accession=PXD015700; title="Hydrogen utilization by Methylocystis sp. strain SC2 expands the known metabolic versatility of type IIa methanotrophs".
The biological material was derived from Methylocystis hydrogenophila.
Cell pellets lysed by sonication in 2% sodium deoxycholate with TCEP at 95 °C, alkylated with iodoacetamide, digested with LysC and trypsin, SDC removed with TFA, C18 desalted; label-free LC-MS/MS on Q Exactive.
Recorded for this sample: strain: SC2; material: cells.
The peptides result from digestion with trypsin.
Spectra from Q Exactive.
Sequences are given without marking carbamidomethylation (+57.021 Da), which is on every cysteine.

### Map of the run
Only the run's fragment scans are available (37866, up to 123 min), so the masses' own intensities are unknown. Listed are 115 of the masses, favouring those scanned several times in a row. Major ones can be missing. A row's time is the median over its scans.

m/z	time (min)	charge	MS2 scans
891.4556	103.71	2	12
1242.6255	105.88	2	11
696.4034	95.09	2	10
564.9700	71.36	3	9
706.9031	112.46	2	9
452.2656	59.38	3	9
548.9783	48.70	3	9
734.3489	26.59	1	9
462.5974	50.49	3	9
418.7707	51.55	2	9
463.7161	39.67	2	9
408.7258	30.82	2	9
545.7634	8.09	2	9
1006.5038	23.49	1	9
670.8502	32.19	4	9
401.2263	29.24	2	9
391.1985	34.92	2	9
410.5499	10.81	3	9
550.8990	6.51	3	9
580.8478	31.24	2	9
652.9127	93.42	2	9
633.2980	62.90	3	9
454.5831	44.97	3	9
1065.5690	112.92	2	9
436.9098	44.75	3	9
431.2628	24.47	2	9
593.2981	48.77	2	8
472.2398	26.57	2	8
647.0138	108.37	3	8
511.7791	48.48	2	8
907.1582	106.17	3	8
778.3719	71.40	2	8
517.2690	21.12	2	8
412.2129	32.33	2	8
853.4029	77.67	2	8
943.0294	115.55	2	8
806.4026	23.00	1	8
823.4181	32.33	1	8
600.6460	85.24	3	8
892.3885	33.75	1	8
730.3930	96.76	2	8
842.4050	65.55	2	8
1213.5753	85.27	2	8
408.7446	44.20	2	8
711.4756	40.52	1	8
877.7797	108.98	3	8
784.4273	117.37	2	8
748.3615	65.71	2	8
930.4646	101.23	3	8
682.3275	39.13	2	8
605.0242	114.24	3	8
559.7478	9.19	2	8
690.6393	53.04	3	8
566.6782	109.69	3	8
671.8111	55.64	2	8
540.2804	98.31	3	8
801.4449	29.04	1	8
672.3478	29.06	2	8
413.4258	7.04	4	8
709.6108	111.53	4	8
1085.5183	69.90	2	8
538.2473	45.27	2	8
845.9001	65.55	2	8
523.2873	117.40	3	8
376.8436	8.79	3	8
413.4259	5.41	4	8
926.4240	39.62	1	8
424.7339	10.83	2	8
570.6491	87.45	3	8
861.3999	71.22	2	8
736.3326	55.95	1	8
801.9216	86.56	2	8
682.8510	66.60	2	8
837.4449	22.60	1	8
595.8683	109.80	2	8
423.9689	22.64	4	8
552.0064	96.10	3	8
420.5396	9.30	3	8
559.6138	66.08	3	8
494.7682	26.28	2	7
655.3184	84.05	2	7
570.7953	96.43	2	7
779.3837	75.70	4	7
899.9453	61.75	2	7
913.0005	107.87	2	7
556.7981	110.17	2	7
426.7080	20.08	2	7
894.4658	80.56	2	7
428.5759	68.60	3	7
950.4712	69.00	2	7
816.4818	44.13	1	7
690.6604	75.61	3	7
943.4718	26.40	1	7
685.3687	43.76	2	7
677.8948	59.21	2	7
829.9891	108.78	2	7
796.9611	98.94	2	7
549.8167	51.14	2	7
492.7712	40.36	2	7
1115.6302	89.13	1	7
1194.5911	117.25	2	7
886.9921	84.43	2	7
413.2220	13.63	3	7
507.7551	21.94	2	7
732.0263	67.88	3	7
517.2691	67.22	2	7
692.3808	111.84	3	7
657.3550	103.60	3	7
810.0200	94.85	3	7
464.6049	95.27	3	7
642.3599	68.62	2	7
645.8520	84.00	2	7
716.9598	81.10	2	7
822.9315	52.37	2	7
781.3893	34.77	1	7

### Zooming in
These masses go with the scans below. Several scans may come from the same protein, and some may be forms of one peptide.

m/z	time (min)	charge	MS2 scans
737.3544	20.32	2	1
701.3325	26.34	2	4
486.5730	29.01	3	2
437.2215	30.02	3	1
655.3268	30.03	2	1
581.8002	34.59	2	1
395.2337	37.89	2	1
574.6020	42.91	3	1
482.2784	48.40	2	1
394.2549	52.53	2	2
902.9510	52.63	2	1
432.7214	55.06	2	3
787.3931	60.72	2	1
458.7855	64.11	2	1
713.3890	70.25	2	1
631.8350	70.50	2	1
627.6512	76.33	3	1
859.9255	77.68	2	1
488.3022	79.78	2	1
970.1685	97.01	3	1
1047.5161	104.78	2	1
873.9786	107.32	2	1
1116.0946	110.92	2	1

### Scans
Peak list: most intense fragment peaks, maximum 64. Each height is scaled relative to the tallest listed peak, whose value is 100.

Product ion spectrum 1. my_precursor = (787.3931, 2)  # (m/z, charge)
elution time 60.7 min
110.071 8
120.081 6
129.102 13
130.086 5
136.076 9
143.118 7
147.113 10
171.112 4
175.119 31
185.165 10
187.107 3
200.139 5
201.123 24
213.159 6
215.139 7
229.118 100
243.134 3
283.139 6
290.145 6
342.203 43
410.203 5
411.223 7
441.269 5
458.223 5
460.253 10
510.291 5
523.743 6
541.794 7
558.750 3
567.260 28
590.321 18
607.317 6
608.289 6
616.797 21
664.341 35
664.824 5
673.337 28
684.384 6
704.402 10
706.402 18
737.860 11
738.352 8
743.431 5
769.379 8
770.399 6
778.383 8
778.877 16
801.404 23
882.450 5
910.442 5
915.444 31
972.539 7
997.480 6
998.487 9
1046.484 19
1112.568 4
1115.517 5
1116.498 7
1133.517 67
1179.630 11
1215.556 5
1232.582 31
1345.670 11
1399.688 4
Assignment: VEIVSMNHGFAVDR
Probability: 99%
Protein: Carbamoyl phosphate synthase small chain (carA, A0ABX6ED84, Methylocystis rosea)
Fragment matches:
110.071 8 imm. H
120.081 6 imm. F
129.102 13 n/a
130.086 5 n/a
136.076 9 n/a
143.118 7 internal-AV-CO
147.113 10 n/a
171.112 4 internal-AV
175.119 31 y_1
185.165 10 internal-IV-CO
187.107 3 internal-VS
200.139 5 n/a
201.123 24 a_2
213.159 6 internal-IV
215.139 7 internal-EI-CO
229.118 100 b_2
243.134 3 internal-EI
283.139 6 n/a
290.145 6 y_2
342.203 43 b_3
410.203 5 n/a
411.223 7 n/a
441.269 5 b_4
458.223 5 y_8^2+
460.253 10 y_4
510.291 5 b_5-H2O
523.743 6 y_9^2+
541.794 7 n/a
558.750 3 y_10-NH3^2+
567.260 28 y_10^2+
590.321 18 n/a
607.317 6 y_5
608.289 6 y_11-NH3^2+
616.797 21 y_11^2+
664.341 35 y_6
664.824 5 y_12-NH3^2+
673.337 28 y_12^2+
684.384 6 n/a
704.402 10 n/a
706.402 18 n/a
737.860 11 y_13^2+
738.352 8 n/a
743.431 5 n/a
769.379 8 n/a
770.399 6 n/a
778.383 8 parent-H2O^2+
778.877 16 parent-NH3^2+
801.404 23 y_7
882.450 5 a_8
910.442 5 b_8
915.444 31 y_8
972.539 7 n/a
997.480 6 n/a
998.487 9 n/a
1046.484 19 y_9
1112.568 4 n/a
1115.517 5 y_10-H2O
1116.498 7 y_10-NH3
1133.517 67 y_10
1179.630 11 n/a
1215.556 5 y_11-NH3
1232.582 31 y_11
1345.670 11 y_12
1399.688 4 n/a

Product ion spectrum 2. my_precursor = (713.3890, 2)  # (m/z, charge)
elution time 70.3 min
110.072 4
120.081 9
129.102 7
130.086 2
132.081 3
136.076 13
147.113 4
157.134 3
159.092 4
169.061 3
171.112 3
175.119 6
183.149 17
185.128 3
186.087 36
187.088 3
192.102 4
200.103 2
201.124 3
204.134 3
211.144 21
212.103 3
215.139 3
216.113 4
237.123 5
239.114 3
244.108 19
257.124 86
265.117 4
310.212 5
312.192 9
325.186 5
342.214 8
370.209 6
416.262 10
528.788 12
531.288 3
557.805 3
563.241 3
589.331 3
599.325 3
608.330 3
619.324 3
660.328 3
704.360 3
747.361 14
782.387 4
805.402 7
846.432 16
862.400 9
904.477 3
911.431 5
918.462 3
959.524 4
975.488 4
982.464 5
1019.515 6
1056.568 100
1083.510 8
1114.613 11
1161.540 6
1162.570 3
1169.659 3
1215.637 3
Assignment: ANALPIVSEDGLAR
Probability: 99%
Protein: RNA polymerase sigma factor RpoH (rpoH, A0A3G8M1Y4, Methylocystis rosea)
Fragment matches:
110.072 4 n/a
120.081 9 n/a
129.102 7 n/a
130.086 2 n/a
132.081 3 n/a
136.076 13 n/a
147.113 4 n/a
157.134 3 internal-AL-CO
159.092 4 n/a
169.061 3 b_2-NH3
171.112 3 internal-GL
175.119 6 y_1
183.149 17 internal-LP-CO
185.128 3 internal-AL
186.087 36 b_2
187.088 3 b_2 M+1
192.102 4 n/a
200.103 2 n/a
201.124 3 n/a
204.134 3 n/a
211.144 21 internal-LP
212.103 3 n/a
215.139 3 n/a
216.113 4 n/a
237.123 5 n/a
239.114 3 b_3-H2O
244.108 19 n/a
257.124 86 b_3
265.117 4 n/a
310.212 5 internal-PIV
312.192 9 n/a
325.186 5 n/a
342.214 8 y_3-NH3
370.209 6 b_4
416.262 10 y_4
528.788 12 y_10^2+
531.288 3 y_5
557.805 3 n/a
563.241 3 n/a
589.331 3 n/a
599.325 3 n/a
608.330 3 n/a
619.324 3 n/a
660.328 3 y_6
704.360 3 n/a
747.361 14 y_7
782.387 4 n/a
805.402 7 n/a
846.432 16 y_8
862.400 9 n/a
904.477 3 n/a
911.431 5 n/a
918.462 3 n/a
959.524 4 y_9
975.488 4 n/a
982.464 5 n/a
1019.515 6 n/a
1056.568 100 y_10
1083.510 8 n/a
1114.613 11 n/a
1161.540 6 n/a
1162.570 3 n/a
1169.659 3 y_11
1215.637 3 n/a

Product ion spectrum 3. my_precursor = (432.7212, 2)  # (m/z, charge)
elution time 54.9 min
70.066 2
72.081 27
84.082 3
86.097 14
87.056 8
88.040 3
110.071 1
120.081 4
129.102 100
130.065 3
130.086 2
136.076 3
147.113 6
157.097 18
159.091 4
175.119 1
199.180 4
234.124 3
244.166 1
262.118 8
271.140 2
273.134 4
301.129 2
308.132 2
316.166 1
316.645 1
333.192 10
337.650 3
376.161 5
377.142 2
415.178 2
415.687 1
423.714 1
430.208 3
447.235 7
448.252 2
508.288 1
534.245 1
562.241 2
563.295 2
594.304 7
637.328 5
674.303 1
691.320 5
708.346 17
Assignment: no confident match

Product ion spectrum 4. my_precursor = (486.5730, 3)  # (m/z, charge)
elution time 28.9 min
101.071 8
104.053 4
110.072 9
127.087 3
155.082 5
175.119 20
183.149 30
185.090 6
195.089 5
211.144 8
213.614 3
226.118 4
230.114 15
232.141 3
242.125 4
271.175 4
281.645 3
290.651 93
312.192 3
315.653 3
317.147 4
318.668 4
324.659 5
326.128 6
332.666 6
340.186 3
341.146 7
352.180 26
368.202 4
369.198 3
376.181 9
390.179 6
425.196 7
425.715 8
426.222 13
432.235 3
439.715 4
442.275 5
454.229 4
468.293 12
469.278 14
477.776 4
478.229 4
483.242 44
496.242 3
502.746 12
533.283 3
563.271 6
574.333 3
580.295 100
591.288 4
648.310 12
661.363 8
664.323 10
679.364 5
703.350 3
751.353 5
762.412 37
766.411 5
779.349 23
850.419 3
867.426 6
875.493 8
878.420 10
Assignment: DPQIHGMVPGGHGR
Probability: 99%
Protein: Uncharacterized protein (F7D13_18110, A0ABX6ENS6, Methylocystis rosea)
Fragment matches:
101.071 8 imm. Q
104.053 4 imm. M
110.072 9 imm. H
127.087 3 internal-PG-CO
155.082 5 internal-PG
175.119 20 y_1
183.149 30 n/a
185.090 6 a_2
195.089 5 internal-HG
211.144 8 n/a
213.614 3 y_4^2+
226.118 4 internal-PQ
230.114 15 n/a
232.141 3 y_2
242.125 4 y_5^2+
271.175 4 n/a
281.645 3 n/a
290.651 93 y_6^2+
312.192 3 n/a
315.653 3 b_6-H2O^2+
317.147 4 n/a
318.668 4 n/a
324.659 5 b_6^2+
326.128 6 internal-HGM
332.666 6 n/a
340.186 3 y_7^2+
341.146 7 b_3
352.180 26 n/a
368.202 4 n/a
369.198 3 y_3
376.181 9 n/a
390.179 6 b_7^2+
425.196 7 internal-HGMV
425.715 8 n/a
426.222 13 y_4
432.235 3 n/a
439.715 4 b_8^2+
442.275 5 n/a
454.229 4 b_4
468.293 12 n/a
469.278 14 n/a
477.776 4 n/a
478.229 4 n/a
483.242 44 y_5
496.242 3 n/a
502.746 12 y_10^2+
533.283 3 internal-PQIHG
563.271 6 y_6-NH3
574.333 3 n/a
580.295 100 y_6
591.288 4 b_5
648.310 12 b_6
661.363 8 n/a
664.323 10 internal-PQIHGM
679.364 5 y_7
703.350 3 n/a
751.353 5 a_7
762.412 37 n/a
766.411 5 n/a
779.349 23 b_7
850.419 3 a_8
867.426 6 y_9
875.493 8 n/a
878.420 10 b_8

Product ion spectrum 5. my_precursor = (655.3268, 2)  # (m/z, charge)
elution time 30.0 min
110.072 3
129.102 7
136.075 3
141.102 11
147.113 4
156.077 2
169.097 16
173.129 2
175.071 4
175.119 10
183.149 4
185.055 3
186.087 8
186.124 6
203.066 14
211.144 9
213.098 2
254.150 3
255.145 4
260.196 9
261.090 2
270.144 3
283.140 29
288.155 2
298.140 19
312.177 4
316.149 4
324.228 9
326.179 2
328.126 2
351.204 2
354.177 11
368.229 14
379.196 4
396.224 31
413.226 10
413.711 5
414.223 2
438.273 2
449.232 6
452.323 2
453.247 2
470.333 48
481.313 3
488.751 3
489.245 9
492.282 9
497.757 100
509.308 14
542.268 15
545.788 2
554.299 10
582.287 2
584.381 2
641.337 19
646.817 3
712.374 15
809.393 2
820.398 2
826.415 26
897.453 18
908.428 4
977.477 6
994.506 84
Assignment: DSLPANAVETHR
Probability: 99%
Protein: Carbamoyl phosphate synthase small chain (carA, A0ABX6ED84, Methylocystis rosea)
Fragment matches:
110.072 3 imm. H
129.102 7 n/a
136.075 3 n/a
141.102 11 internal-PA-CO
147.113 4 n/a
156.077 2 n/a
169.097 16 internal-PA
173.129 2 n/a
175.071 4 a_2
175.119 10 y_1
183.149 4 internal-LP-CO
185.055 3 b_2-H2O
186.087 8 internal-AN
186.124 6 n/a
203.066 14 b_2
211.144 9 internal-LP
213.098 2 n/a
254.150 3 n/a
255.145 4 n/a
260.196 9 n/a
261.090 2 n/a
270.144 3 n/a
283.140 29 internal-PAN
288.155 2 a_3
298.140 19 b_3-H2O
312.177 4 y_2
316.149 4 b_3
324.228 9 n/a
326.179 2 n/a
328.126 2 n/a
351.204 2 n/a
354.177 11 internal-PANA
368.229 14 n/a
379.196 4 n/a
396.224 31 internal-LPAN
413.226 10 y_3
413.711 5 y_7^2+
414.223 2 n/a
438.273 2 n/a
449.232 6 y_8^2+
452.323 2 n/a
453.247 2 internal-PANAV
470.333 48 n/a
481.313 3 n/a
488.751 3 y_9-H2O^2+
489.245 9 y_9-NH3^2+
492.282 9 n/a
497.757 100 y_9^2+
509.308 14 n/a
542.268 15 y_4
545.788 2 y_10-NH3^2+
554.299 10 y_10^2+
582.287 2 internal-PANAVE
584.381 2 n/a
641.337 19 y_5
646.817 3 parent-NH3^2+
712.374 15 y_6
809.393 2 y_7-NH3
820.398 2 n/a
826.415 26 y_7
897.453 18 y_8
908.428 4 n/a
977.477 6 y_9-NH3
994.506 84 y_9

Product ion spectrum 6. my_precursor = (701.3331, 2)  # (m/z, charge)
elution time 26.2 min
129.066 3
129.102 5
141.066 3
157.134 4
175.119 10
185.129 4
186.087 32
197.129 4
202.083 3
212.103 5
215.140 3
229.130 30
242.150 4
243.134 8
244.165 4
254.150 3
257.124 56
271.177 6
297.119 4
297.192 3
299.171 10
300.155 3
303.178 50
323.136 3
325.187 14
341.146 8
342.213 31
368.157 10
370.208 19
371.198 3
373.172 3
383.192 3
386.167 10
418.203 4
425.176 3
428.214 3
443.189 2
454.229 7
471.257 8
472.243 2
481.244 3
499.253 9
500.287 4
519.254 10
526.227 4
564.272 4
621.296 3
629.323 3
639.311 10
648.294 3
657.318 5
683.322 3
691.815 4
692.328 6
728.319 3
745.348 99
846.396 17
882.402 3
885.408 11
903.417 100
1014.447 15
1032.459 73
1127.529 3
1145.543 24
Assignment: no peptide assigned

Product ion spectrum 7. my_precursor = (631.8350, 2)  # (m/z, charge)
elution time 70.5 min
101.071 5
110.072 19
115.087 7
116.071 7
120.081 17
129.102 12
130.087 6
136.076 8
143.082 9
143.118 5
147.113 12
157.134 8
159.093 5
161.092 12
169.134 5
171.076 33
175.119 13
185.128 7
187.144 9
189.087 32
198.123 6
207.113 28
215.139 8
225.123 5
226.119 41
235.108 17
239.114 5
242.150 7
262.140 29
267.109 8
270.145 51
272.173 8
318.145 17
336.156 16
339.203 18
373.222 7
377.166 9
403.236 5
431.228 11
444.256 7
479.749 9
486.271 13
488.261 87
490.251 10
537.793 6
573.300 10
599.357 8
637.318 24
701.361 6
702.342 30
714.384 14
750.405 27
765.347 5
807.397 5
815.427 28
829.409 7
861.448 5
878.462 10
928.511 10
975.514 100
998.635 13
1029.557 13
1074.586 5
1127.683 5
Assignment: STVPQIFIDDK
Probability: 99%
Protein: Glutaredoxin (grxC, A0ABX6EGK3, Methylocystis rosea)
Fragment matches:
101.071 5 imm. Q
110.072 19 n/a
115.087 7 n/a
116.071 7 n/a
120.081 17 imm. F
129.102 12 y_1-H2O
130.087 6 y_1-NH3
136.076 8 n/a
143.082 9 n/a
143.118 5 n/a
147.113 12 y_1
157.134 8 n/a
159.093 5 n/a
161.092 12 a_2
169.134 5 n/a
171.076 33 b_2-H2O
175.119 13 n/a
185.128 7 n/a
187.144 9 n/a
189.087 32 b_2
198.123 6 internal-PQ-CO
207.113 28 n/a
215.139 8 n/a
225.123 5 n/a
226.119 41 internal-PQ
235.108 17 n/a
239.114 5 n/a
242.150 7 internal-QI
262.140 29 y_2
267.109 8 n/a
270.145 51 b_3-H2O
272.173 8 n/a
318.145 17 n/a
336.156 16 n/a
339.203 18 internal-PQI
373.222 7 n/a
377.166 9 y_3
403.236 5 n/a
431.228 11 n/a
444.256 7 n/a
479.749 9 y_8-NH3^2+
486.271 13 internal-PQIF
488.261 87 y_8^2+
490.251 10 y_4
537.793 6 y_9^2+
573.300 10 n/a
599.357 8 internal-PQIFI
637.318 24 y_5
701.361 6 n/a
702.342 30 n/a
714.384 14 internal-PQIFID
750.405 27 y_6
765.347 5 n/a
807.397 5 n/a
815.427 28 n/a
829.409 7 n/a
861.448 5 n/a
878.462 10 y_7
928.511 10 n/a
975.514 100 y_8
998.635 13 n/a
1029.557 13 n/a
1074.586 5 y_9
1127.683 5 n/a

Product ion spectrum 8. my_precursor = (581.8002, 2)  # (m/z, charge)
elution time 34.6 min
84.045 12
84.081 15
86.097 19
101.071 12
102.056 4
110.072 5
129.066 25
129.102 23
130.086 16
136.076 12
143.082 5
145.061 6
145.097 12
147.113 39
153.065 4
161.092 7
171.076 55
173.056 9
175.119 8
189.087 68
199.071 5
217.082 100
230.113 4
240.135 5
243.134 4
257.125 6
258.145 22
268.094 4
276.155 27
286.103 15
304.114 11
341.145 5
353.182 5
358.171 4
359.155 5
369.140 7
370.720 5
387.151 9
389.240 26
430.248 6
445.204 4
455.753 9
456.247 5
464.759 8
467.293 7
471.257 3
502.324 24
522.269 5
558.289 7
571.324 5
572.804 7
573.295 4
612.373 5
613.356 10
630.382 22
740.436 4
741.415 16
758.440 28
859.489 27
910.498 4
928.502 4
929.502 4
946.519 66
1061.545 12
Assignment: TDSTQQLLEK
Probability: 99%
Protein: proton-translocating NAD(P)(+) transhydrogenase (EHO51_12950, A0A3G8M8B2, Methylocystis rosea)
Fragment matches:
84.045 12 imm. E-H2O
84.081 15 imm. K-NH3
86.097 19 imm. L/I
101.071 12 imm. Q
102.056 4 imm. E
110.072 5 n/a
129.066 25 n/a
129.102 23 y_1-H2O
130.086 16 y_1-NH3
136.076 12 n/a
143.082 5 n/a
145.061 6 n/a
145.097 12 n/a
147.113 39 y_1
153.065 4 n/a
161.092 7 n/a
171.076 55 n/a
173.056 9 n/a
175.119 8 n/a
189.087 68 a_2
199.071 5 b_2-H2O
217.082 100 b_2
230.113 4 internal-TQ
240.135 5 n/a
243.134 4 internal-LE
257.125 6 internal-QQ
258.145 22 y_2-H2O
268.094 4 n/a
276.155 27 y_2
286.103 15 b_3-H2O
304.114 11 b_3
341.145 5 n/a
353.182 5 n/a
358.171 4 internal-TQQ
359.155 5 n/a
369.140 7 n/a
370.720 5 y_6-H2O^2+
387.151 9 b_4-H2O
389.240 26 y_3
430.248 6 y_7^2+
445.204 4 internal-STQQ
455.753 9 n/a
456.247 5 n/a
464.759 8 y_8-H2O^2+
467.293 7 n/a
471.257 3 internal-TQQL
502.324 24 y_4
522.269 5 y_9-H2O^2+
558.289 7 n/a
571.324 5 n/a
572.804 7 n/a
573.295 4 n/a
612.373 5 y_5-H2O
613.356 10 y_5-NH3
630.382 22 y_5
740.436 4 y_6-H2O
741.415 16 y_6-NH3
758.440 28 y_6
859.489 27 y_7
910.498 4 n/a
928.502 4 y_8-H2O
929.502 4 y_8-NH3
946.519 66 y_8
1061.545 12 y_9

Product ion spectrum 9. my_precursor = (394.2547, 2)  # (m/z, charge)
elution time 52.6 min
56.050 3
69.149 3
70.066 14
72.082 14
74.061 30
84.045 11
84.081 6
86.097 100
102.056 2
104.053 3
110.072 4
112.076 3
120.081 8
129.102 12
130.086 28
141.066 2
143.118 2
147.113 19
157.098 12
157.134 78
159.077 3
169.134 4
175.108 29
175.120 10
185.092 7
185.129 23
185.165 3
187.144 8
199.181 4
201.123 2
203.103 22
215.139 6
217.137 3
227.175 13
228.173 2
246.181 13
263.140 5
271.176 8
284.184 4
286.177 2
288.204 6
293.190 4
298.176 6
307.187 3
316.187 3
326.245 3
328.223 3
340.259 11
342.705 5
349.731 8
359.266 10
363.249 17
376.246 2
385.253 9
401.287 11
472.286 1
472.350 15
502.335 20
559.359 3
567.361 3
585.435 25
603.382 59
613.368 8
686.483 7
Assignment: ALTTLIR
Probability: 95%
Protein: Carbamoyl phosphate synthase small chain (carA, A0ABX6ED84, Methylocystis rosea)
Fragment matches:
56.050 3 n/a
69.149 3 n/a
70.066 14 n/a
72.082 14 n/a
74.061 30 imm. T
84.045 11 n/a
84.081 6 n/a
86.097 100 imm. L/I
102.056 2 n/a
104.053 3 n/a
110.072 4 n/a
112.076 3 n/a
120.081 8 n/a
129.102 12 n/a
130.086 28 n/a
141.066 2 n/a
143.118 2 n/a
147.113 19 n/a
157.098 12 n/a
157.134 78 a_2
159.077 3 n/a
169.134 4 n/a
175.108 29 internal-TT-CO
175.120 10 y_1
185.092 7 internal-TT-H2O
185.129 23 b_2
185.165 3 n/a
187.144 8 internal-LT-CO
199.181 4 internal-LI-CO
201.123 2 n/a
203.103 22 internal-TT
215.139 6 internal-LT
217.137 3 n/a
227.175 13 internal-LI
228.173 2 n/a
246.181 13 n/a
263.140 5 n/a
271.176 8 y_2-NH3
284.184 4 n/a
286.177 2 b_3
288.204 6 y_2
293.190 4 y_5-H2O^2+
298.176 6 internal-LTT-H2O
307.187 3 n/a
316.187 3 internal-LTT
326.245 3 n/a
328.223 3 internal-TLI
340.259 11 n/a
342.705 5 n/a
349.731 8 y_6-H2O^2+
359.266 10 n/a
363.249 17 n/a
376.246 2 n/a
385.253 9 parent-H2O^2+
401.287 11 y_3
472.286 1 n/a
472.350 15 n/a
502.335 20 y_4
559.359 3 n/a
567.361 3 n/a
585.435 25 n/a
603.382 59 y_5
613.368 8 n/a
686.483 7 n/a

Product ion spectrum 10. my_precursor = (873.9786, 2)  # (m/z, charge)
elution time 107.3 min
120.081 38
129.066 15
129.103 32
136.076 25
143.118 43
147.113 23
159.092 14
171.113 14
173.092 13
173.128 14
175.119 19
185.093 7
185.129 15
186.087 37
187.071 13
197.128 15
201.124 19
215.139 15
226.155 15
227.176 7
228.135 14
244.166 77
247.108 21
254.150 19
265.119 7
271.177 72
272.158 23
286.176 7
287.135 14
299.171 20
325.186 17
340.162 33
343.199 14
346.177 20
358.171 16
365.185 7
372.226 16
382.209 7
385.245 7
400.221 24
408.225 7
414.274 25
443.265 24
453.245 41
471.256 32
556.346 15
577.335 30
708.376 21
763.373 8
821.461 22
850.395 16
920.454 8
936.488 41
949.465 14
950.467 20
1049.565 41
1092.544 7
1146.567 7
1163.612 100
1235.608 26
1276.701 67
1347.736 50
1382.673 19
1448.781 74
Assignment: GAGITAINLDLMYGLPK
Probability: 99%
Protein: Coproporphyrinogen-III oxidase (hemN, A0ABX6EEJ7, Methylocystis rosea)
Fragment matches:
120.081 38 n/a
129.066 15 b_2
129.103 32 y_1-H2O
136.076 25 imm. Y
143.118 43 internal-GI-CO
147.113 23 y_1
159.092 14 n/a
171.113 14 internal-GI
173.092 13 internal-TA
173.128 14 n/a
175.119 19 n/a
185.093 7 n/a
185.129 15 internal-AI
186.087 37 b_3
187.071 13 n/a
197.128 15 internal-IT-H2O
201.124 19 n/a
215.139 15 internal-IT
226.155 15 y_2-H2O
227.176 7 n/a
228.135 14 internal-IN
244.166 77 y_2
247.108 21 n/a
254.150 19 n/a
265.119 7 n/a
271.177 72 a_4
272.158 23 n/a
286.176 7 internal-ITA
287.135 14 n/a
299.171 20 b_4
325.186 17 n/a
340.162 33 n/a
343.199 14 internal-AGIT
346.177 20 n/a
358.171 16 n/a
365.185 7 n/a
372.226 16 a_5
382.209 7 b_5-H2O
385.245 7 n/a
400.221 24 b_5
408.225 7 n/a
414.274 25 y_4
443.265 24 a_6
453.245 41 b_6-H2O
471.256 32 b_6
556.346 15 n/a
577.335 30 y_5
708.376 21 y_6
763.373 8 n/a
821.461 22 y_7
850.395 16 n/a
920.454 8 n/a
936.488 41 y_8
949.465 14 n/a
950.467 20 n/a
1049.565 41 y_9
1092.544 7 n/a
1146.567 7 n/a
1163.612 100 y_10
1235.608 26 n/a
1276.701 67 y_11
1347.736 50 y_12
1382.673 19 n/a
1448.781 74 y_13

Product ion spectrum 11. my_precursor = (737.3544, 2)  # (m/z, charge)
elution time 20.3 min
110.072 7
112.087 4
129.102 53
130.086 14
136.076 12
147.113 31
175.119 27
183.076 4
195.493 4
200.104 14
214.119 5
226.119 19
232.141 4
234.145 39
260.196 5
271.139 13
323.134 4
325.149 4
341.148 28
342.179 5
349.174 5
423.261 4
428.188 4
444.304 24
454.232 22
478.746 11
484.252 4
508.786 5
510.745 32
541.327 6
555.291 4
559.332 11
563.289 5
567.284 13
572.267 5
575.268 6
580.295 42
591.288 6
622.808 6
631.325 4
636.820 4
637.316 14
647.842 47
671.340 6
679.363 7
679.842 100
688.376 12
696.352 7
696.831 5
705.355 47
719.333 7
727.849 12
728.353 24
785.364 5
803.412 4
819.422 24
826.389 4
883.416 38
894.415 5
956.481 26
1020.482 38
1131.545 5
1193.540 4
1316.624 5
Against scan 4, this peptide measures about 16.00 Da heavier. Shared peaks include scan 4's b_3, b_4, b_5, y_1, y_2, y_6 and y_7. Shifted by that mass, divided by the ion's charge: scan 4's b_8 to 894.415, y_9 to 883.416, y_10^2+ to 510.745.
Assignment: DPQIHGM[Oxidation]VPGGHGR
Probability: 99%
Protein: Uncharacterized protein (F7D13_18110, A0ABX6ENS6, Methylocystis rosea)
Fragment matches:
110.072 7 imm. H
112.087 4 imm. R-NH3
129.102 53 n/a
130.086 14 n/a
136.076 12 n/a
147.113 31 n/a
175.119 27 y_1
183.076 4 n/a
195.493 4 n/a
200.104 14 n/a
214.119 5 n/a
226.119 19 internal-PQ
232.141 4 y_2
234.145 39 n/a
260.196 5 n/a
271.139 13 n/a
323.134 4 b_3-H2O
325.149 4 n/a
341.148 28 b_3
342.179 5 n/a
349.174 5 n/a
423.261 4 n/a
428.188 4 n/a
444.304 24 n/a
454.232 22 b_4
478.746 11 y_10-CH4SO^2+
484.252 4 n/a
508.786 5 n/a
510.745 32 y_10^2+
541.327 6 n/a
555.291 4 n/a
559.332 11 n/a
563.289 5 n/a
567.284 13 y_11^2+
572.267 5 n/a
575.268 6 n/a
580.295 42 y_6
591.288 6 b_5
622.808 6 y_12-NH3^2+
631.325 4 y_12^2+
636.820 4 n/a
637.316 14 n/a
647.842 47 y_13-CH4SO^2+
671.340 6 y_13-NH3^2+
679.363 7 y_7
679.842 100 y_13^2+
688.376 12 n/a
696.352 7 n/a
696.831 5 n/a
705.355 47 parent-CH4SO^2+
719.333 7 n/a
727.849 12 n/a
728.353 24 parent-H2O^2+
785.364 5 n/a
803.412 4 n/a
819.422 24 y_9-CH4SO
826.389 4 y_8
883.416 38 y_9
894.415 5 b_8
956.481 26 y_10-CH4SO
1020.482 38 y_10
1131.545 5 n/a
1193.540 4 n/a
1316.624 5 n/a

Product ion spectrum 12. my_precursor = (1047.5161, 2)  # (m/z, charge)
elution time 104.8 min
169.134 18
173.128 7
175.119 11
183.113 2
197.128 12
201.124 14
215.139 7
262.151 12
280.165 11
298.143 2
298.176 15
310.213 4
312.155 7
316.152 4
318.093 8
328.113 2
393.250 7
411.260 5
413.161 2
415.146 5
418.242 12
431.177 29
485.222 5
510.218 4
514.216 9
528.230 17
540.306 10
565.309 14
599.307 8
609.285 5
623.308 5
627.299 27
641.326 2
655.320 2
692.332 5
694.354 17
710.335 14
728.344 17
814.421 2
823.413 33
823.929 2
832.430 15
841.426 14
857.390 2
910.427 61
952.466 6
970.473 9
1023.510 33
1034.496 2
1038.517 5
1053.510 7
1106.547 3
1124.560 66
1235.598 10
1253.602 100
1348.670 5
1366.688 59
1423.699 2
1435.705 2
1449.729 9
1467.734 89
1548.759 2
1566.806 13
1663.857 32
Assignment: LSDDPVTLETLSEEFGVSR
Probability: 99%
Protein: RNA polymerase sigma factor RpoH (rpoH, A0A3G8M1Y4, Methylocystis rosea)
Fragment matches:
169.134 18 internal-PV-CO
173.128 7 a_2
175.119 11 y_1
183.113 2 b_2-H2O
197.128 12 internal-PV
201.124 14 b_2
215.139 7 internal-TL
262.151 12 y_2
280.165 11 internal-PVT-H2O
298.143 2 b_3-H2O
298.176 15 internal-PVT
310.213 4 n/a
312.155 7 internal-DPV
316.152 4 b_3
318.093 8 internal-SDD
328.113 2 internal-DDP
393.250 7 n/a
411.260 5 internal-PVTL
413.161 2 n/a
415.146 5 internal-SDDP
418.242 12 y_4
431.177 29 b_4
485.222 5 n/a
510.218 4 b_5-H2O
514.216 9 n/a
528.230 17 b_5
540.306 10 internal-PVTLE
565.309 14 y_5
599.307 8 a_6
609.285 5 b_6-H2O
623.308 5 n/a
627.299 27 b_6
641.326 2 n/a
655.320 2 n/a
692.332 5 n/a
694.354 17 y_6
710.335 14 b_7-H2O
728.344 17 b_7
814.421 2 n/a
823.413 33 b_8-H2O
823.929 2 n/a
832.430 15 y_15^2+
841.426 14 b_8
857.390 2 n/a
910.427 61 y_8
952.466 6 b_9-H2O
970.473 9 b_9
1023.510 33 y_9
1034.496 2 n/a
1038.517 5 parent-H2O^2+
1053.510 7 b_10-H2O
1106.547 3 y_10-H2O
1124.560 66 y_10
1235.598 10 y_11-H2O
1253.602 100 y_11
1348.670 5 y_12-H2O
1366.688 59 y_12
1423.699 2 n/a
1435.705 2 n/a
1449.729 9 y_13-H2O
1467.734 89 y_13
1548.759 2 n/a
1566.806 13 y_14
1663.857 32 y_15

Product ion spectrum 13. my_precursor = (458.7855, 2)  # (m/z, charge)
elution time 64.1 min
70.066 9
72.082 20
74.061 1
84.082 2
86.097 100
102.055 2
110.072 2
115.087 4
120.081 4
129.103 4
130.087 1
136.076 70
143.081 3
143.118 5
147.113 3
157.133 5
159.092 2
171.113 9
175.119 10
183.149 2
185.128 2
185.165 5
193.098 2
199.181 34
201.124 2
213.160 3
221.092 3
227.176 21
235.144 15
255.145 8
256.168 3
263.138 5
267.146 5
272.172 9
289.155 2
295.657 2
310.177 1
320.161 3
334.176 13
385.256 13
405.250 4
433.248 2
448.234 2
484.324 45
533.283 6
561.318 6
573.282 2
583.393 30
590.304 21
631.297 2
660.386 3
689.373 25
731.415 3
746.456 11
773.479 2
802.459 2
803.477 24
Assignment: LGYVVLPR
Probability: 99%
Protein: PLP-dependent aminotransferase family protein (F7D13_03250, A0ABX6EFA4, Methylocystis rosea)
Fragment matches:
70.066 9 imm. P
72.082 20 imm. V
74.061 1 n/a
84.082 2 n/a
86.097 100 imm. L/I
102.055 2 n/a
110.072 2 n/a
115.087 4 n/a
120.081 4 n/a
129.103 4 n/a
130.087 1 n/a
136.076 70 imm. Y
143.081 3 n/a
143.118 5 a_2
147.113 3 n/a
157.133 5 n/a
159.092 2 n/a
171.113 9 b_2
175.119 10 y_1
183.149 2 n/a
185.128 2 n/a
185.165 5 internal-VL-CO
193.098 2 internal-GY-CO
199.181 34 n/a
201.124 2 n/a
213.160 3 internal-VL
221.092 3 internal-GY
227.176 21 n/a
235.144 15 internal-YV-CO
255.145 8 y_2-NH3
256.168 3 n/a
263.138 5 internal-YV
267.146 5 n/a
272.172 9 y_2
289.155 2 n/a
295.657 2 n/a
310.177 1 n/a
320.161 3 internal-GYV
334.176 13 b_3
385.256 13 y_3
405.250 4 a_4
433.248 2 b_4
448.234 2 n/a
484.324 45 y_4
533.283 6 n/a
561.318 6 n/a
573.282 2 n/a
583.393 30 y_5
590.304 21 n/a
631.297 2 n/a
660.386 3 n/a
689.373 25 n/a
731.415 3 n/a
746.456 11 y_6
773.479 2 n/a
802.459 2 n/a
803.477 24 y_7

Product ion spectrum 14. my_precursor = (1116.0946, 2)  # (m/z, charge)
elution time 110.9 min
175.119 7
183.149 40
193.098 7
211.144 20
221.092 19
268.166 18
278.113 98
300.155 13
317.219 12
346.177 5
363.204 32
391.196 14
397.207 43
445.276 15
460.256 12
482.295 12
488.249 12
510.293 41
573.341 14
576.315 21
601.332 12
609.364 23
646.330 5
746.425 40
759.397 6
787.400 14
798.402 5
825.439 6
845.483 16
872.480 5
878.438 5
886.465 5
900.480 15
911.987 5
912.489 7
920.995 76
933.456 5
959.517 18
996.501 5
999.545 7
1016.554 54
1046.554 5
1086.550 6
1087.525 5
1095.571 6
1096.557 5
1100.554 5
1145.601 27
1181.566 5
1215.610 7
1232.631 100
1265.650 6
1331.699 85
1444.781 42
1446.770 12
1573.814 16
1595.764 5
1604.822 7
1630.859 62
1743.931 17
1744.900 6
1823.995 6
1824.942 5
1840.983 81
Assignment: GYGLPIGEIVSEGNVGLMQAVK
Probability: 99%
Protein: RNA polymerase sigma factor RpoH (rpoH, A0A3G8M1Y4, Methylocystis rosea)
Fragment matches:
175.119 7 n/a
183.149 40 internal-LP-CO
193.098 7 a_2
211.144 20 internal-LP
221.092 19 b_2
268.166 18 internal-GLP
278.113 98 b_3
300.155 13 internal-IGE
317.219 12 y_3
346.177 5 n/a
363.204 32 a_4
391.196 14 b_4
397.207 43 internal-PIGE
445.276 15 y_4
460.256 12 a_5
482.295 12 n/a
488.249 12 b_5
510.293 41 internal-PIGEI
573.341 14 a_6
576.315 21 y_5
601.332 12 b_6
609.364 23 internal-PIGEIV
646.330 5 n/a
746.425 40 y_7
759.397 6 a_8
787.400 14 b_8
798.402 5 n/a
825.439 6 n/a
845.483 16 y_8
872.480 5 y_17^2+
878.438 5 n/a
886.465 5 n/a
900.480 15 b_9
911.987 5 y_18-H2O^2+
912.489 7 y_18-NH3^2+
920.995 76 y_18^2+
933.456 5 n/a
959.517 18 y_9
996.501 5 n/a
999.545 7 b_10
1016.554 54 y_10
1046.554 5 n/a
1086.550 6 n/a
1087.525 5 n/a
1095.571 6 n/a
1096.557 5 n/a
1100.554 5 n/a
1145.601 27 y_11
1181.566 5 n/a
1215.610 7 b_12
1232.631 100 y_12
1265.650 6 n/a
1331.699 85 y_13
1444.781 42 y_14
1446.770 12 n/a
1573.814 16 y_15
1595.764 5 n/a
1604.822 7 n/a
1630.859 62 y_16
1743.931 17 y_17
1744.900 6 n/a
1823.995 6 n/a
1824.942 5 n/a
1840.983 81 y_18

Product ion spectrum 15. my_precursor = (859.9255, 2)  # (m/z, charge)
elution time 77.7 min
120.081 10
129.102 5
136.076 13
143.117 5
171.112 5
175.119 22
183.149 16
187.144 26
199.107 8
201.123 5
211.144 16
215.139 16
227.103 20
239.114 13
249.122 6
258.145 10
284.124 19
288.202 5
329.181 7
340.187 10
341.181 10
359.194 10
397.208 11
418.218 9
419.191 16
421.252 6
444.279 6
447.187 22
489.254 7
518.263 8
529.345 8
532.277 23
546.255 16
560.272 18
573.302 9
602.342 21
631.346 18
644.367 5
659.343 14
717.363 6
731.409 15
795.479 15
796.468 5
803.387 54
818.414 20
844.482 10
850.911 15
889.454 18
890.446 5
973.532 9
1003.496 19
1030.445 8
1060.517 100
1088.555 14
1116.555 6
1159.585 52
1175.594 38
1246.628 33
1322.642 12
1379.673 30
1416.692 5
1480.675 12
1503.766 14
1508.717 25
Assignment: LPEGYVGNATDLAGWR
Probability: 99%
Protein: Coproporphyrinogen-III oxidase (hemN, A0ABX6EEJ7, Methylocystis rosea)
Fragment matches:
120.081 10 n/a
129.102 5 n/a
136.076 13 imm. Y
143.117 5 n/a
171.112 5 n/a
175.119 22 y_1
183.149 16 a_2
187.144 26 n/a
199.107 8 internal-PE-CO
201.123 5 n/a
211.144 16 b_2
215.139 16 n/a
227.103 20 internal-PE
239.114 13 n/a
249.122 6 n/a
258.145 10 n/a
284.124 19 internal-PEG
288.202 5 n/a
329.181 7 n/a
340.187 10 b_3
341.181 10 n/a
359.194 10 n/a
397.208 11 b_4
418.218 9 y_3
419.191 16 n/a
421.252 6 n/a
444.279 6 n/a
447.187 22 internal-PEGY
489.254 7 y_4
518.263 8 n/a
529.345 8 n/a
532.277 23 a_5
546.255 16 internal-PEGYV
560.272 18 b_5
573.302 9 n/a
602.342 21 y_5
631.346 18 a_6
644.367 5 n/a
659.343 14 b_6
717.363 6 y_6
731.409 15 n/a
795.479 15 n/a
796.468 5 n/a
803.387 54 y_15^2+
818.414 20 y_7
844.482 10 n/a
850.911 15 n/a
889.454 18 y_8
890.446 5 n/a
973.532 9 n/a
1003.496 19 y_9
1030.445 8 n/a
1060.517 100 y_10
1088.555 14 n/a
1116.555 6 n/a
1159.585 52 y_11
1175.594 38 n/a
1246.628 33 n/a
1322.642 12 y_12
1379.673 30 y_13
1416.692 5 n/a
1480.675 12 n/a
1503.766 14 n/a
1508.717 25 y_14

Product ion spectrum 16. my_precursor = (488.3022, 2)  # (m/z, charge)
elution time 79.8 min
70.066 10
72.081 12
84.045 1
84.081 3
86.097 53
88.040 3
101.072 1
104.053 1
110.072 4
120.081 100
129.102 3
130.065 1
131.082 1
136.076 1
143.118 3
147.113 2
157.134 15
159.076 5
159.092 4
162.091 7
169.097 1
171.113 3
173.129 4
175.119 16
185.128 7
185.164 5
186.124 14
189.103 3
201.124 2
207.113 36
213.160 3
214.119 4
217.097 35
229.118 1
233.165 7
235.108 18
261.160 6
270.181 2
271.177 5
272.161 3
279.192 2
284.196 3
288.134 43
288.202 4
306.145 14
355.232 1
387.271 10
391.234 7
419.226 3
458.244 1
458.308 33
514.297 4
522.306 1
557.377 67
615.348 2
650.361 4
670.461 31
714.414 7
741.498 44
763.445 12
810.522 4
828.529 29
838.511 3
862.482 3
Assignment: FSAIVAVLR
Probability: 99%
Protein: Coproporphyrinogen-III oxidase (hemN, A0ABX6EEJ7, Methylocystis rosea)
Fragment matches:
70.066 10 n/a
72.081 12 imm. V
84.045 1 n/a
84.081 3 n/a
86.097 53 imm. L/I
88.040 3 n/a
101.072 1 n/a
104.053 1 n/a
110.072 4 n/a
120.081 100 imm. F
129.102 3 n/a
130.065 1 n/a
131.082 1 internal-SA-CO
136.076 1 n/a
143.118 3 internal-VA-CO
147.113 2 n/a
157.134 15 internal-AI-CO
159.076 5 internal-SA
159.092 4 n/a
162.091 7 n/a
169.097 1 n/a
171.113 3 internal-VA
173.129 4 n/a
175.119 16 y_1
185.128 7 internal-AI
185.164 5 internal-IV-CO
186.124 14 n/a
189.103 3 n/a
201.124 2 n/a
207.113 36 a_2
213.160 3 internal-IV
214.119 4 n/a
217.097 35 b_2-H2O
229.118 1 n/a
233.165 7 n/a
235.108 18 b_2
261.160 6 n/a
270.181 2 internal-VAV
271.177 5 y_2-NH3
272.161 3 internal-SAI
279.192 2 y_5^2+
284.196 3 internal-AIV
288.134 43 b_3-H2O
288.202 4 y_2
306.145 14 b_3
355.232 1 internal-AIVA
387.271 10 y_3
391.234 7 a_4
419.226 3 b_4
458.244 1 n/a
458.308 33 y_4
514.297 4 n/a
522.306 1 n/a
557.377 67 y_5
615.348 2 n/a
650.361 4 n/a
670.461 31 y_6
714.414 7 n/a
741.498 44 y_7
763.445 12 n/a
810.522 4 y_8-H2O
828.529 29 y_8
838.511 3 n/a
862.482 3 n/a

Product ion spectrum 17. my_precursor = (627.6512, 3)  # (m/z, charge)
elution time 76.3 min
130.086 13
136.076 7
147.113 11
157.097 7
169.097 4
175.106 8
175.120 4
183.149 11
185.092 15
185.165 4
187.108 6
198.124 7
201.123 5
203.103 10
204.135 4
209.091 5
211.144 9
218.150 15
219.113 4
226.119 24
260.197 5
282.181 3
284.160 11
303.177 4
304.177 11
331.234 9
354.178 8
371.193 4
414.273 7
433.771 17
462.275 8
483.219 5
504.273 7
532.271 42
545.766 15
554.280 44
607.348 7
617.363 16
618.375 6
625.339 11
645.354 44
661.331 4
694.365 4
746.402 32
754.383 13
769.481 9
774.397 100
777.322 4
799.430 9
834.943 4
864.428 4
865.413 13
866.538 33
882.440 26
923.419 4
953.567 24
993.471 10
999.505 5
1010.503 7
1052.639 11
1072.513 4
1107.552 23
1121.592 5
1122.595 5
Assignment: RFPMLEPQQEYMLAK
Probability: 99%
Protein: RNA polymerase sigma factor RpoH (rpoH, A0A3G8M1Y4, Methylocystis rosea)
Fragment matches:
130.086 13 y_1-NH3
136.076 7 imm. Y
147.113 11 y_1
157.097 7 n/a
169.097 4 n/a
175.106 8 n/a
175.120 4 n/a
183.149 11 n/a
185.092 15 n/a
185.165 4 n/a
187.108 6 n/a
198.124 7 internal-PQ-CO
201.123 5 y_2-NH3
203.103 10 n/a
204.135 4 n/a
209.091 5 n/a
211.144 9 n/a
218.150 15 y_2
219.113 4 n/a
226.119 24 internal-PQ
260.197 5 n/a
282.181 3 n/a
284.160 11 n/a
303.177 4 n/a
304.177 11 b_2
331.234 9 y_3
354.178 8 internal-PQQ
371.193 4 n/a
414.273 7 n/a
433.771 17 n/a
462.275 8 y_4
483.219 5 internal-EPQQ
504.273 7 a_4
532.271 42 b_4
545.766 15 y_9-NH3^2+
554.280 44 y_9^2+
607.348 7 n/a
617.363 16 a_5
618.375 6 n/a
625.339 11 y_5
645.354 44 b_5
661.331 4 n/a
694.365 4 n/a
746.402 32 a_6
754.383 13 y_6
769.481 9 n/a
774.397 100 b_6
777.322 4 internal-PQQEYM
799.430 9 n/a
834.943 4 n/a
864.428 4 y_7-H2O
865.413 13 y_7-NH3
866.538 33 n/a
882.440 26 y_7
923.419 4 n/a
953.567 24 n/a
993.471 10 y_8-NH3
999.505 5 b_8
1010.503 7 y_8
1052.639 11 n/a
1072.513 4 n/a
1107.552 23 y_9
1121.592 5 n/a
1122.595 5 n/a

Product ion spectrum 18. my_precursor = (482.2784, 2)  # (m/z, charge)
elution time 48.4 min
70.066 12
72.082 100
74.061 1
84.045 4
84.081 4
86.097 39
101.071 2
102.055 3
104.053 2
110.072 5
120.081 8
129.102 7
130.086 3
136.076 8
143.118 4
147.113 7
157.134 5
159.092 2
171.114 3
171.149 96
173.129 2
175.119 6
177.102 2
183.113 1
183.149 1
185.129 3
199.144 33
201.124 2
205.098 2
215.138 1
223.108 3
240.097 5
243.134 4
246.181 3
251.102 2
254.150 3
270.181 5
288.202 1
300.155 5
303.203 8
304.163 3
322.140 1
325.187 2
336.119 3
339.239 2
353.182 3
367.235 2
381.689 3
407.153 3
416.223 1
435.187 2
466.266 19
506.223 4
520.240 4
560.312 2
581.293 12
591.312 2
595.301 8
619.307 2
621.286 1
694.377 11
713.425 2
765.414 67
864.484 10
Assignment: VVAIDYGVK
Probability: 99%
Protein: Carbamoyl phosphate synthase small chain (carA, A0ABX6ED84, Methylocystis rosea)
Fragment matches:
70.066 12 n/a
72.082 100 imm. V
74.061 1 n/a
84.045 4 n/a
84.081 4 imm. K-NH3
86.097 39 imm. L/I
101.071 2 n/a
102.055 3 n/a
104.053 2 n/a
110.072 5 n/a
120.081 8 n/a
129.102 7 y_1-H2O
130.086 3 y_1-NH3
136.076 8 imm. Y
143.118 4 internal-VA-CO
147.113 7 y_1
157.134 5 internal-AI-CO
159.092 2 n/a
171.114 3 internal-VA
171.149 96 a_2
173.129 2 n/a
175.119 6 n/a
177.102 2 n/a
183.113 1 n/a
183.149 1 n/a
185.129 3 internal-AI
199.144 33 b_2
201.124 2 n/a
205.098 2 n/a
215.138 1 n/a
223.108 3 n/a
240.097 5 n/a
243.134 4 n/a
246.181 3 y_2
251.102 2 n/a
254.150 3 n/a
270.181 5 b_3
288.202 1 n/a
300.155 5 internal-AID
303.203 8 y_3
304.163 3 n/a
322.140 1 n/a
325.187 2 n/a
336.119 3 internal-DYG
339.239 2 n/a
353.182 3 n/a
367.235 2 n/a
381.689 3 n/a
407.153 3 n/a
416.223 1 n/a
435.187 2 internal-DYGV
466.266 19 y_4
506.223 4 n/a
520.240 4 n/a
560.312 2 n/a
581.293 12 y_5
591.312 2 n/a
595.301 8 n/a
619.307 2 n/a
621.286 1 n/a
694.377 11 y_6
713.425 2 n/a
765.414 67 y_7
864.484 10 y_8

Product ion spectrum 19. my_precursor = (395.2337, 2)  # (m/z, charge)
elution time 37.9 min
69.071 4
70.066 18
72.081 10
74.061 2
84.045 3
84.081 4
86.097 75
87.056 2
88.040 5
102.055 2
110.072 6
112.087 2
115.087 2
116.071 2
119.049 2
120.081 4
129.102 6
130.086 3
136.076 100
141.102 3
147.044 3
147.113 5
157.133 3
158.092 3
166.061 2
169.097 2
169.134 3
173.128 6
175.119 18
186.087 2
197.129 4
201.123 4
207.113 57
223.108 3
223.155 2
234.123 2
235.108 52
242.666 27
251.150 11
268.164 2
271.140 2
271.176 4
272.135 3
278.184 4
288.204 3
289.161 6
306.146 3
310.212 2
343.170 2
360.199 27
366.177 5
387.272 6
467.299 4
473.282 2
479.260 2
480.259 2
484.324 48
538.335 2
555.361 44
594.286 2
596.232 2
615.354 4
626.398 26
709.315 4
Assignment: YAAPVIR
Probability: 99%
Protein: Carbamoyl phosphate synthase small chain (carA, A0ABX6ED84, Methylocystis rosea)
Fragment matches:
69.071 4 n/a
70.066 18 imm. P
72.081 10 imm. V
74.061 2 n/a
84.045 3 n/a
84.081 4 n/a
86.097 75 imm. L/I
87.056 2 n/a
88.040 5 n/a
102.055 2 n/a
110.072 6 n/a
112.087 2 imm. R-NH3
115.087 2 n/a
116.071 2 n/a
119.049 2 n/a
120.081 4 n/a
129.102 6 n/a
130.086 3 n/a
136.076 100 imm. Y
141.102 3 internal-AP-CO
147.044 3 n/a
147.113 5 n/a
157.133 3 n/a
158.092 3 y_1-NH3
166.061 2 n/a
169.097 2 internal-AP
169.134 3 internal-PV-CO
173.128 6 n/a
175.119 18 y_1
186.087 2 n/a
197.129 4 internal-PV
201.123 4 n/a
207.113 57 a_2
223.108 3 n/a
223.155 2 n/a
234.123 2 n/a
235.108 52 b_2
242.666 27 y_4^2+
251.150 11 n/a
268.164 2 internal-APV
271.140 2 n/a
271.176 4 y_2-NH3
272.135 3 n/a
278.184 4 y_5^2+
288.204 3 y_2
289.161 6 n/a
306.146 3 b_3
310.212 2 internal-PVI
343.170 2 n/a
360.199 27 n/a
366.177 5 n/a
387.272 6 y_3
467.299 4 y_4-NH3
473.282 2 n/a
479.260 2 n/a
480.259 2 n/a
484.324 48 y_4
538.335 2 y_5-NH3
555.361 44 y_5
594.286 2 n/a
596.232 2 n/a
615.354 4 b_6
626.398 26 y_6
709.315 4 n/a

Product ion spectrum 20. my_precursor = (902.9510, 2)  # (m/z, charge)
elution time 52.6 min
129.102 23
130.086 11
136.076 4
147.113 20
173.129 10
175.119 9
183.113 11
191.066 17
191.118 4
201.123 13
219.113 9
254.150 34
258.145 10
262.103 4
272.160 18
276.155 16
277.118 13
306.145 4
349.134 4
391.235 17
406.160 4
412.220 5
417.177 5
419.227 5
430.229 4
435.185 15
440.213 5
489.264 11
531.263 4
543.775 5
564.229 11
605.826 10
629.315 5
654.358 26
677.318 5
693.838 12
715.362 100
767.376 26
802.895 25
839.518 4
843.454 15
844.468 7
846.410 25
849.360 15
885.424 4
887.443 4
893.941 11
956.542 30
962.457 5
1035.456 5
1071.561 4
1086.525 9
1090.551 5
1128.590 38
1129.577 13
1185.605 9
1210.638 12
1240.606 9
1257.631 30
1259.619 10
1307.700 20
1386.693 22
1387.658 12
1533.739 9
Assignment: ISAFEEGDLKPENVEK
Probability: 99%
Protein: RNA polymerase sigma factor RpoH (rpoH, A0A3G8M1Y4, Methylocystis rosea)
Fragment matches:
129.102 23 y_1-H2O
130.086 11 y_1-NH3
136.076 4 n/a
147.113 20 y_1
173.129 10 a_2
175.119 9 n/a
183.113 11 b_2-H2O
191.066 17 n/a
191.118 4 internal-AF-CO
201.123 13 b_2
219.113 9 internal-AF
254.150 34 b_3-H2O
258.145 10 y_2-H2O
262.103 4 n/a
272.160 18 b_3
276.155 16 y_2
277.118 13 internal-FE
306.145 4 internal-SAF
349.134 4 n/a
391.235 17 a_4
406.160 4 internal-FEE
412.220 5 n/a
417.177 5 n/a
419.227 5 b_4
430.229 4 n/a
435.185 15 internal-SAFE
440.213 5 internal-PENV
489.264 11 y_4
531.263 4 n/a
543.775 5 n/a
564.229 11 n/a
605.826 10 n/a
629.315 5 y_11^2+
654.358 26 n/a
677.318 5 b_6
693.838 12 y_12^2+
715.362 100 y_6
767.376 26 y_13^2+
802.895 25 y_14^2+
839.518 4 n/a
843.454 15 y_7
844.468 7 n/a
846.410 25 y_15^2+
849.360 15 b_8
885.424 4 n/a
887.443 4 n/a
893.941 11 parent-H2O^2+
956.542 30 y_8
962.457 5 b_9
1035.456 5 n/a
1071.561 4 y_9
1086.525 9 n/a
1090.551 5 b_10
1128.590 38 y_10
1129.577 13 n/a
1185.605 9 n/a
1210.638 12 n/a
1240.606 9 y_11-NH3
1257.631 30 y_11
1259.619 10 n/a
1307.700 20 n/a
1386.693 22 n/a
1387.658 12 n/a
1533.739 9 y_13

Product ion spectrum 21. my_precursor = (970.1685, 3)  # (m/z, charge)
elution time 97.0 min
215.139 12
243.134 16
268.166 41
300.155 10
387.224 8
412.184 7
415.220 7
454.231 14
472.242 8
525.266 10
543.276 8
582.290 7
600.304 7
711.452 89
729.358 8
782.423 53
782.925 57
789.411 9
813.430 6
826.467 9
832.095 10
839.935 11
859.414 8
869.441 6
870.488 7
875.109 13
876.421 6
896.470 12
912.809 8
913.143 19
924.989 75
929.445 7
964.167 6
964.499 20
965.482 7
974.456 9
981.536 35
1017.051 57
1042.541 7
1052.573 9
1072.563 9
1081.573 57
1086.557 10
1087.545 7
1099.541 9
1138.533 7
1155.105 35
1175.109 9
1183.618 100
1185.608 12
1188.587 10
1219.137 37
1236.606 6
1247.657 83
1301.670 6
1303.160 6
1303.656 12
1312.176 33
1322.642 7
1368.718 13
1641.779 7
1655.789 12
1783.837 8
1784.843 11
Assignment: ATLEGAGFEAIGLDHFARPEDPLAVAAR[Methyl]
Probability: 75%
Runners-up: anything else [25%]
Protein: Coproporphyrinogen-III oxidase (hemN, A0ABX6EEJ7, Methylocystis rosea), if the peptide is right
Fragment matches:
215.139 12 internal-TL
243.134 16 internal-LE
268.166 41 b_3-H2O
300.155 10 internal-LEG
387.224 8 a_4
412.184 7 n/a
415.220 7 b_4
454.231 14 b_5-H2O
472.242 8 b_5
525.266 10 b_6-H2O
543.276 8 b_6
582.290 7 b_7-H2O
600.304 7 b_7
711.452 89 y_7
729.358 8 b_8-H2O
782.423 53 y_14^2+
782.925 57 y_14^2+ M+1
789.411 9 n/a
813.430 6 n/a
826.467 9 y_8
832.095 10 n/a
839.935 11 y_15^2+
859.414 8 n/a
869.441 6 n/a
870.488 7 n/a
875.109 13 y_25^3+
876.421 6 b_9
896.470 12 y_16^2+
912.809 8 y_26^3+
913.143 19 y_26^3+ M+1
924.989 75 y_17^2+
929.445 7 b_10-H2O
964.167 6 parent-H2O^3+
964.499 20 parent-NH3^3+
965.482 7 n/a
974.456 9 n/a
981.536 35 y_18^2+
1017.051 57 y_19^2+
1042.541 7 n/a
1052.573 9 y_10
1072.563 9 y_20-H2O^2+
1081.573 57 y_20^2+
1086.557 10 n/a
1087.545 7 n/a
1099.541 9 b_21^2+
1138.533 7 n/a
1155.105 35 y_21^2+
1175.109 9 y_22-NH3^2+
1183.618 100 y_22^2+
1185.608 12 n/a
1188.587 10 n/a
1219.137 37 y_23^2+
1236.606 6 n/a
1247.657 83 y_24^2+
1301.670 6 n/a
1303.160 6 y_25-H2O^2+
1303.656 12 y_25-NH3^2+
1312.176 33 y_25^2+
1322.642 7 n/a
1368.718 13 y_26^2+
1641.779 7 n/a
1655.789 12 n/a
1783.837 8 n/a
1784.843 11 n/a

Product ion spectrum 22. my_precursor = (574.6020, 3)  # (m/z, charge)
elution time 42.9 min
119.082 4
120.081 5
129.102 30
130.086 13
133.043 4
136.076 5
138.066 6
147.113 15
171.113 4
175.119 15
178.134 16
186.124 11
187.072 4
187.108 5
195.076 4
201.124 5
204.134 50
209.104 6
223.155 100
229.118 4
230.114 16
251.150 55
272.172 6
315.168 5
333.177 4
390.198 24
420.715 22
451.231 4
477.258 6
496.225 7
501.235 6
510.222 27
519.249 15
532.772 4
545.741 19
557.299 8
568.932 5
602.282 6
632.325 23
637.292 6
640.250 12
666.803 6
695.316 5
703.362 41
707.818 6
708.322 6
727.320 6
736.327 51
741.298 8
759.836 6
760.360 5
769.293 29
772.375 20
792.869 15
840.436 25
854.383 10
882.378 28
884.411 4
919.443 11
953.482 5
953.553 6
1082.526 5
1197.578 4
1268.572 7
Assignment: HIGGCDELHALEGEGK
Probability: 99%
Protein: Glutaredoxin (grxC, A0ABX6EGK3, Methylocystis rosea)
Fragment matches:
119.082 4 n/a
120.081 5 n/a
129.102 30 y_1-H2O
130.086 13 y_1-NH3
133.043 4 imm. C(cam)
136.076 5 n/a
138.066 6 n/a
147.113 15 y_1
171.113 4 internal-IG
175.119 15 n/a
178.134 16 n/a
186.124 11 y_2-H2O
187.072 4 internal-EG
187.108 5 y_2-NH3
195.076 4 n/a
201.124 5 n/a
204.134 50 y_2
209.104 6 internal-HA
223.155 100 a_2
229.118 4 n/a
230.114 16 n/a
251.150 55 b_2
272.172 6 n/a
315.168 5 y_3-H2O
333.177 4 y_3
390.198 24 y_4
420.715 22 y_8^2+
451.231 4 internal-ELHA
477.258 6 y_9^2+
496.225 7 n/a
501.235 6 y_5-H2O
510.222 27 b_9^2+
519.249 15 n/a
532.772 4 y_10-H2O^2+
545.741 19 b_10^2+
557.299 8 n/a
568.932 5 parent-NH3^3+
602.282 6 b_11^2+
632.325 23 y_6
637.292 6 n/a
640.250 12 b_6
666.803 6 b_12^2+
695.316 5 b_13^2+
703.362 41 y_7
707.818 6 y_13^2+
708.322 6 y_13^2+ M+1
727.320 6 y_14-H2O^2+
736.327 51 y_14^2+
741.298 8 a_7
759.836 6 b_14^2+
760.360 5 n/a
769.293 29 b_7
772.375 20 n/a
792.869 15 y_15^2+
840.436 25 n/a
854.383 10 a_8
882.378 28 b_8
884.411 4 n/a
919.443 11 n/a
953.482 5 n/a
953.553 6 n/a
1082.526 5 n/a
1197.578 4 y_11
1268.572 7 n/a

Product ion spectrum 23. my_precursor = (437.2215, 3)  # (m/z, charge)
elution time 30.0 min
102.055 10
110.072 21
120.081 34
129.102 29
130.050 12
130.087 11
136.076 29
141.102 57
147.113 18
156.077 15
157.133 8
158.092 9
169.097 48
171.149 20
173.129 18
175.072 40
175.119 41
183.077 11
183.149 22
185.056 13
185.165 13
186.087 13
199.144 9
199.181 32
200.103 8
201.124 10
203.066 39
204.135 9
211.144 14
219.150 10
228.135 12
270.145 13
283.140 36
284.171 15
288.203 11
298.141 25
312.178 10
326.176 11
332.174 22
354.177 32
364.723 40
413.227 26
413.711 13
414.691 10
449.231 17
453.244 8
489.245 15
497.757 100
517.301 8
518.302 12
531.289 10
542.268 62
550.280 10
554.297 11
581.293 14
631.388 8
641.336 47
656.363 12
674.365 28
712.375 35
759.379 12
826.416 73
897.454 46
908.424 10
The same neutral mass as scan 5, at another charge and at about the same time. The peaks in common include scan 5's y_5, y_6, y_7, y_7^2+, y_8, y_8^2+, y_9^2+ and y_10^2+.
Assignment: DSLPANAVETHR
Probability: 99%
Protein: Carbamoyl phosphate synthase small chain (carA, A0ABX6ED84, Methylocystis rosea)
Fragment matches:
102.055 10 imm. E
110.072 21 imm. H
120.081 34 n/a
129.102 29 n/a
130.050 12 n/a
130.087 11 n/a
136.076 29 n/a
141.102 57 internal-PA-CO
147.113 18 n/a
156.077 15 n/a
157.133 8 n/a
158.092 9 y_1-NH3
169.097 48 internal-PA
171.149 20 n/a
173.129 18 internal-SL-CO
175.072 40 a_2
175.119 41 y_1
183.077 11 n/a
183.149 22 internal-LP-CO
185.056 13 b_2-H2O
185.165 13 n/a
186.087 13 internal-AN
199.144 9 n/a
199.181 32 n/a
200.103 8 n/a
201.124 10 internal-SL
203.066 39 b_2
204.135 9 n/a
211.144 14 internal-LP
219.150 10 n/a
228.135 12 n/a
270.145 13 n/a
283.140 36 internal-PAN
284.171 15 n/a
288.203 11 n/a
298.141 25 b_3-H2O
312.178 10 y_2
326.176 11 n/a
332.174 22 y_9^3+
354.177 32 internal-PANA
364.723 40 n/a
413.227 26 y_3
413.711 13 y_7^2+
414.691 10 n/a
449.231 17 y_8^2+
453.244 8 internal-PANAV
489.245 15 y_9-NH3^2+
497.757 100 y_9^2+
517.301 8 n/a
518.302 12 n/a
531.289 10 n/a
542.268 62 y_4
550.280 10 n/a
554.297 11 y_10^2+
581.293 14 n/a
631.388 8 n/a
641.336 47 y_5
656.363 12 n/a
674.365 28 n/a
712.375 35 y_6
759.379 12 n/a
826.416 73 y_7
897.454 46 y_8
908.424 10 n/a

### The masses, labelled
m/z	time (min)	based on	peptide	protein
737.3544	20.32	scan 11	DPQIHGM[Oxidation]VPGGHGR	Uncharacterized protein (A0ABX6ENS6)
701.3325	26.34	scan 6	unlabelled	-
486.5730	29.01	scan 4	DPQIHGMVPGGHGR	Uncharacterized protein (A0ABX6ENS6)
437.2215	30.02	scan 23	DSLPANAVETHR	carA
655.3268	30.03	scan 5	DSLPANAVETHR	carA
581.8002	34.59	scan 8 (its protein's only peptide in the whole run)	TDSTQQLLEK	proton-translocating NAD(P)(+) transhydrogenase (A0A3G8M8B2) (rests on one peptide)
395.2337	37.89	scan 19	YAAPVIR	carA
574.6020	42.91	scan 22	HIGGCDELHALEGEGK	grxC
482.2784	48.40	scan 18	VVAIDYGVK	carA
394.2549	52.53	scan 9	ALTTLIR	carA
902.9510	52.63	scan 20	ISAFEEGDLKPENVEK	rpoH
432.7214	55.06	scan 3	unlabelled	-
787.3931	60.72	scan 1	VEIVSMNHGFAVDR	carA
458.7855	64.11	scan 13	LGYVVLPR	PLP-dependent aminotransferase family protein (A0ABX6EFA4)
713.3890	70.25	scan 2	ANALPIVSEDGLAR	rpoH
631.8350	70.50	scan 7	STVPQIFIDDK	grxC
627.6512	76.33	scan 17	RFPMLEPQQEYMLAK	rpoH
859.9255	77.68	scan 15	LPEGYVGNATDLAGWR	hemN
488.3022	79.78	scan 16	FSAIVAVLR	hemN
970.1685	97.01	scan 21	ATLEGAGFEAIGLDHFARPEDPLAVAAR[Methyl] (uncertain)	hemN, if the peptide is right
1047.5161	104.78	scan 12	LSDDPVTLETLSEEFGVSR	rpoH
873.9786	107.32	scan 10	GAGITAINLDLMYGLPK	hemN
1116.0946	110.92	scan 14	GYGLPIGEIVSEGNVGLMQAVK	rpoH

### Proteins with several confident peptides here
- Scans 1, 5, 9, 18, 19 and 23: 5 peptides of Carbamoyl phosphate synthase small chain (carA, A0ABX6ED84, Methylocystis rosea). These scans cover residues 132-138, 209-217, 266-272 and 321-346 of its 396 residues.
- Scans 2, 12, 14, 17 and 20: 5 peptides of RNA polymerase sigma factor RpoH (rpoH, A0A3G8M1Y4, Methylocystis rosea). These scans cover residues 2-15, 22-36, 67-88, 143-158 and 243-261 of its 295 residues.
- Scans 7 and 22: 2 peptides of Glutaredoxin (grxC, A0ABX6EGK3, Methylocystis rosea). These scans cover residues 53-79 of its 90 residues.
- Scans 10, 15 and 16: 3 peptides of Coproporphyrinogen-III oxidase (hemN, A0ABX6EEJ7, Methylocystis rosea). These scans cover residues 117-125, 194-210 and 326-341 of its 448 residues. Scan 21 may belong here too.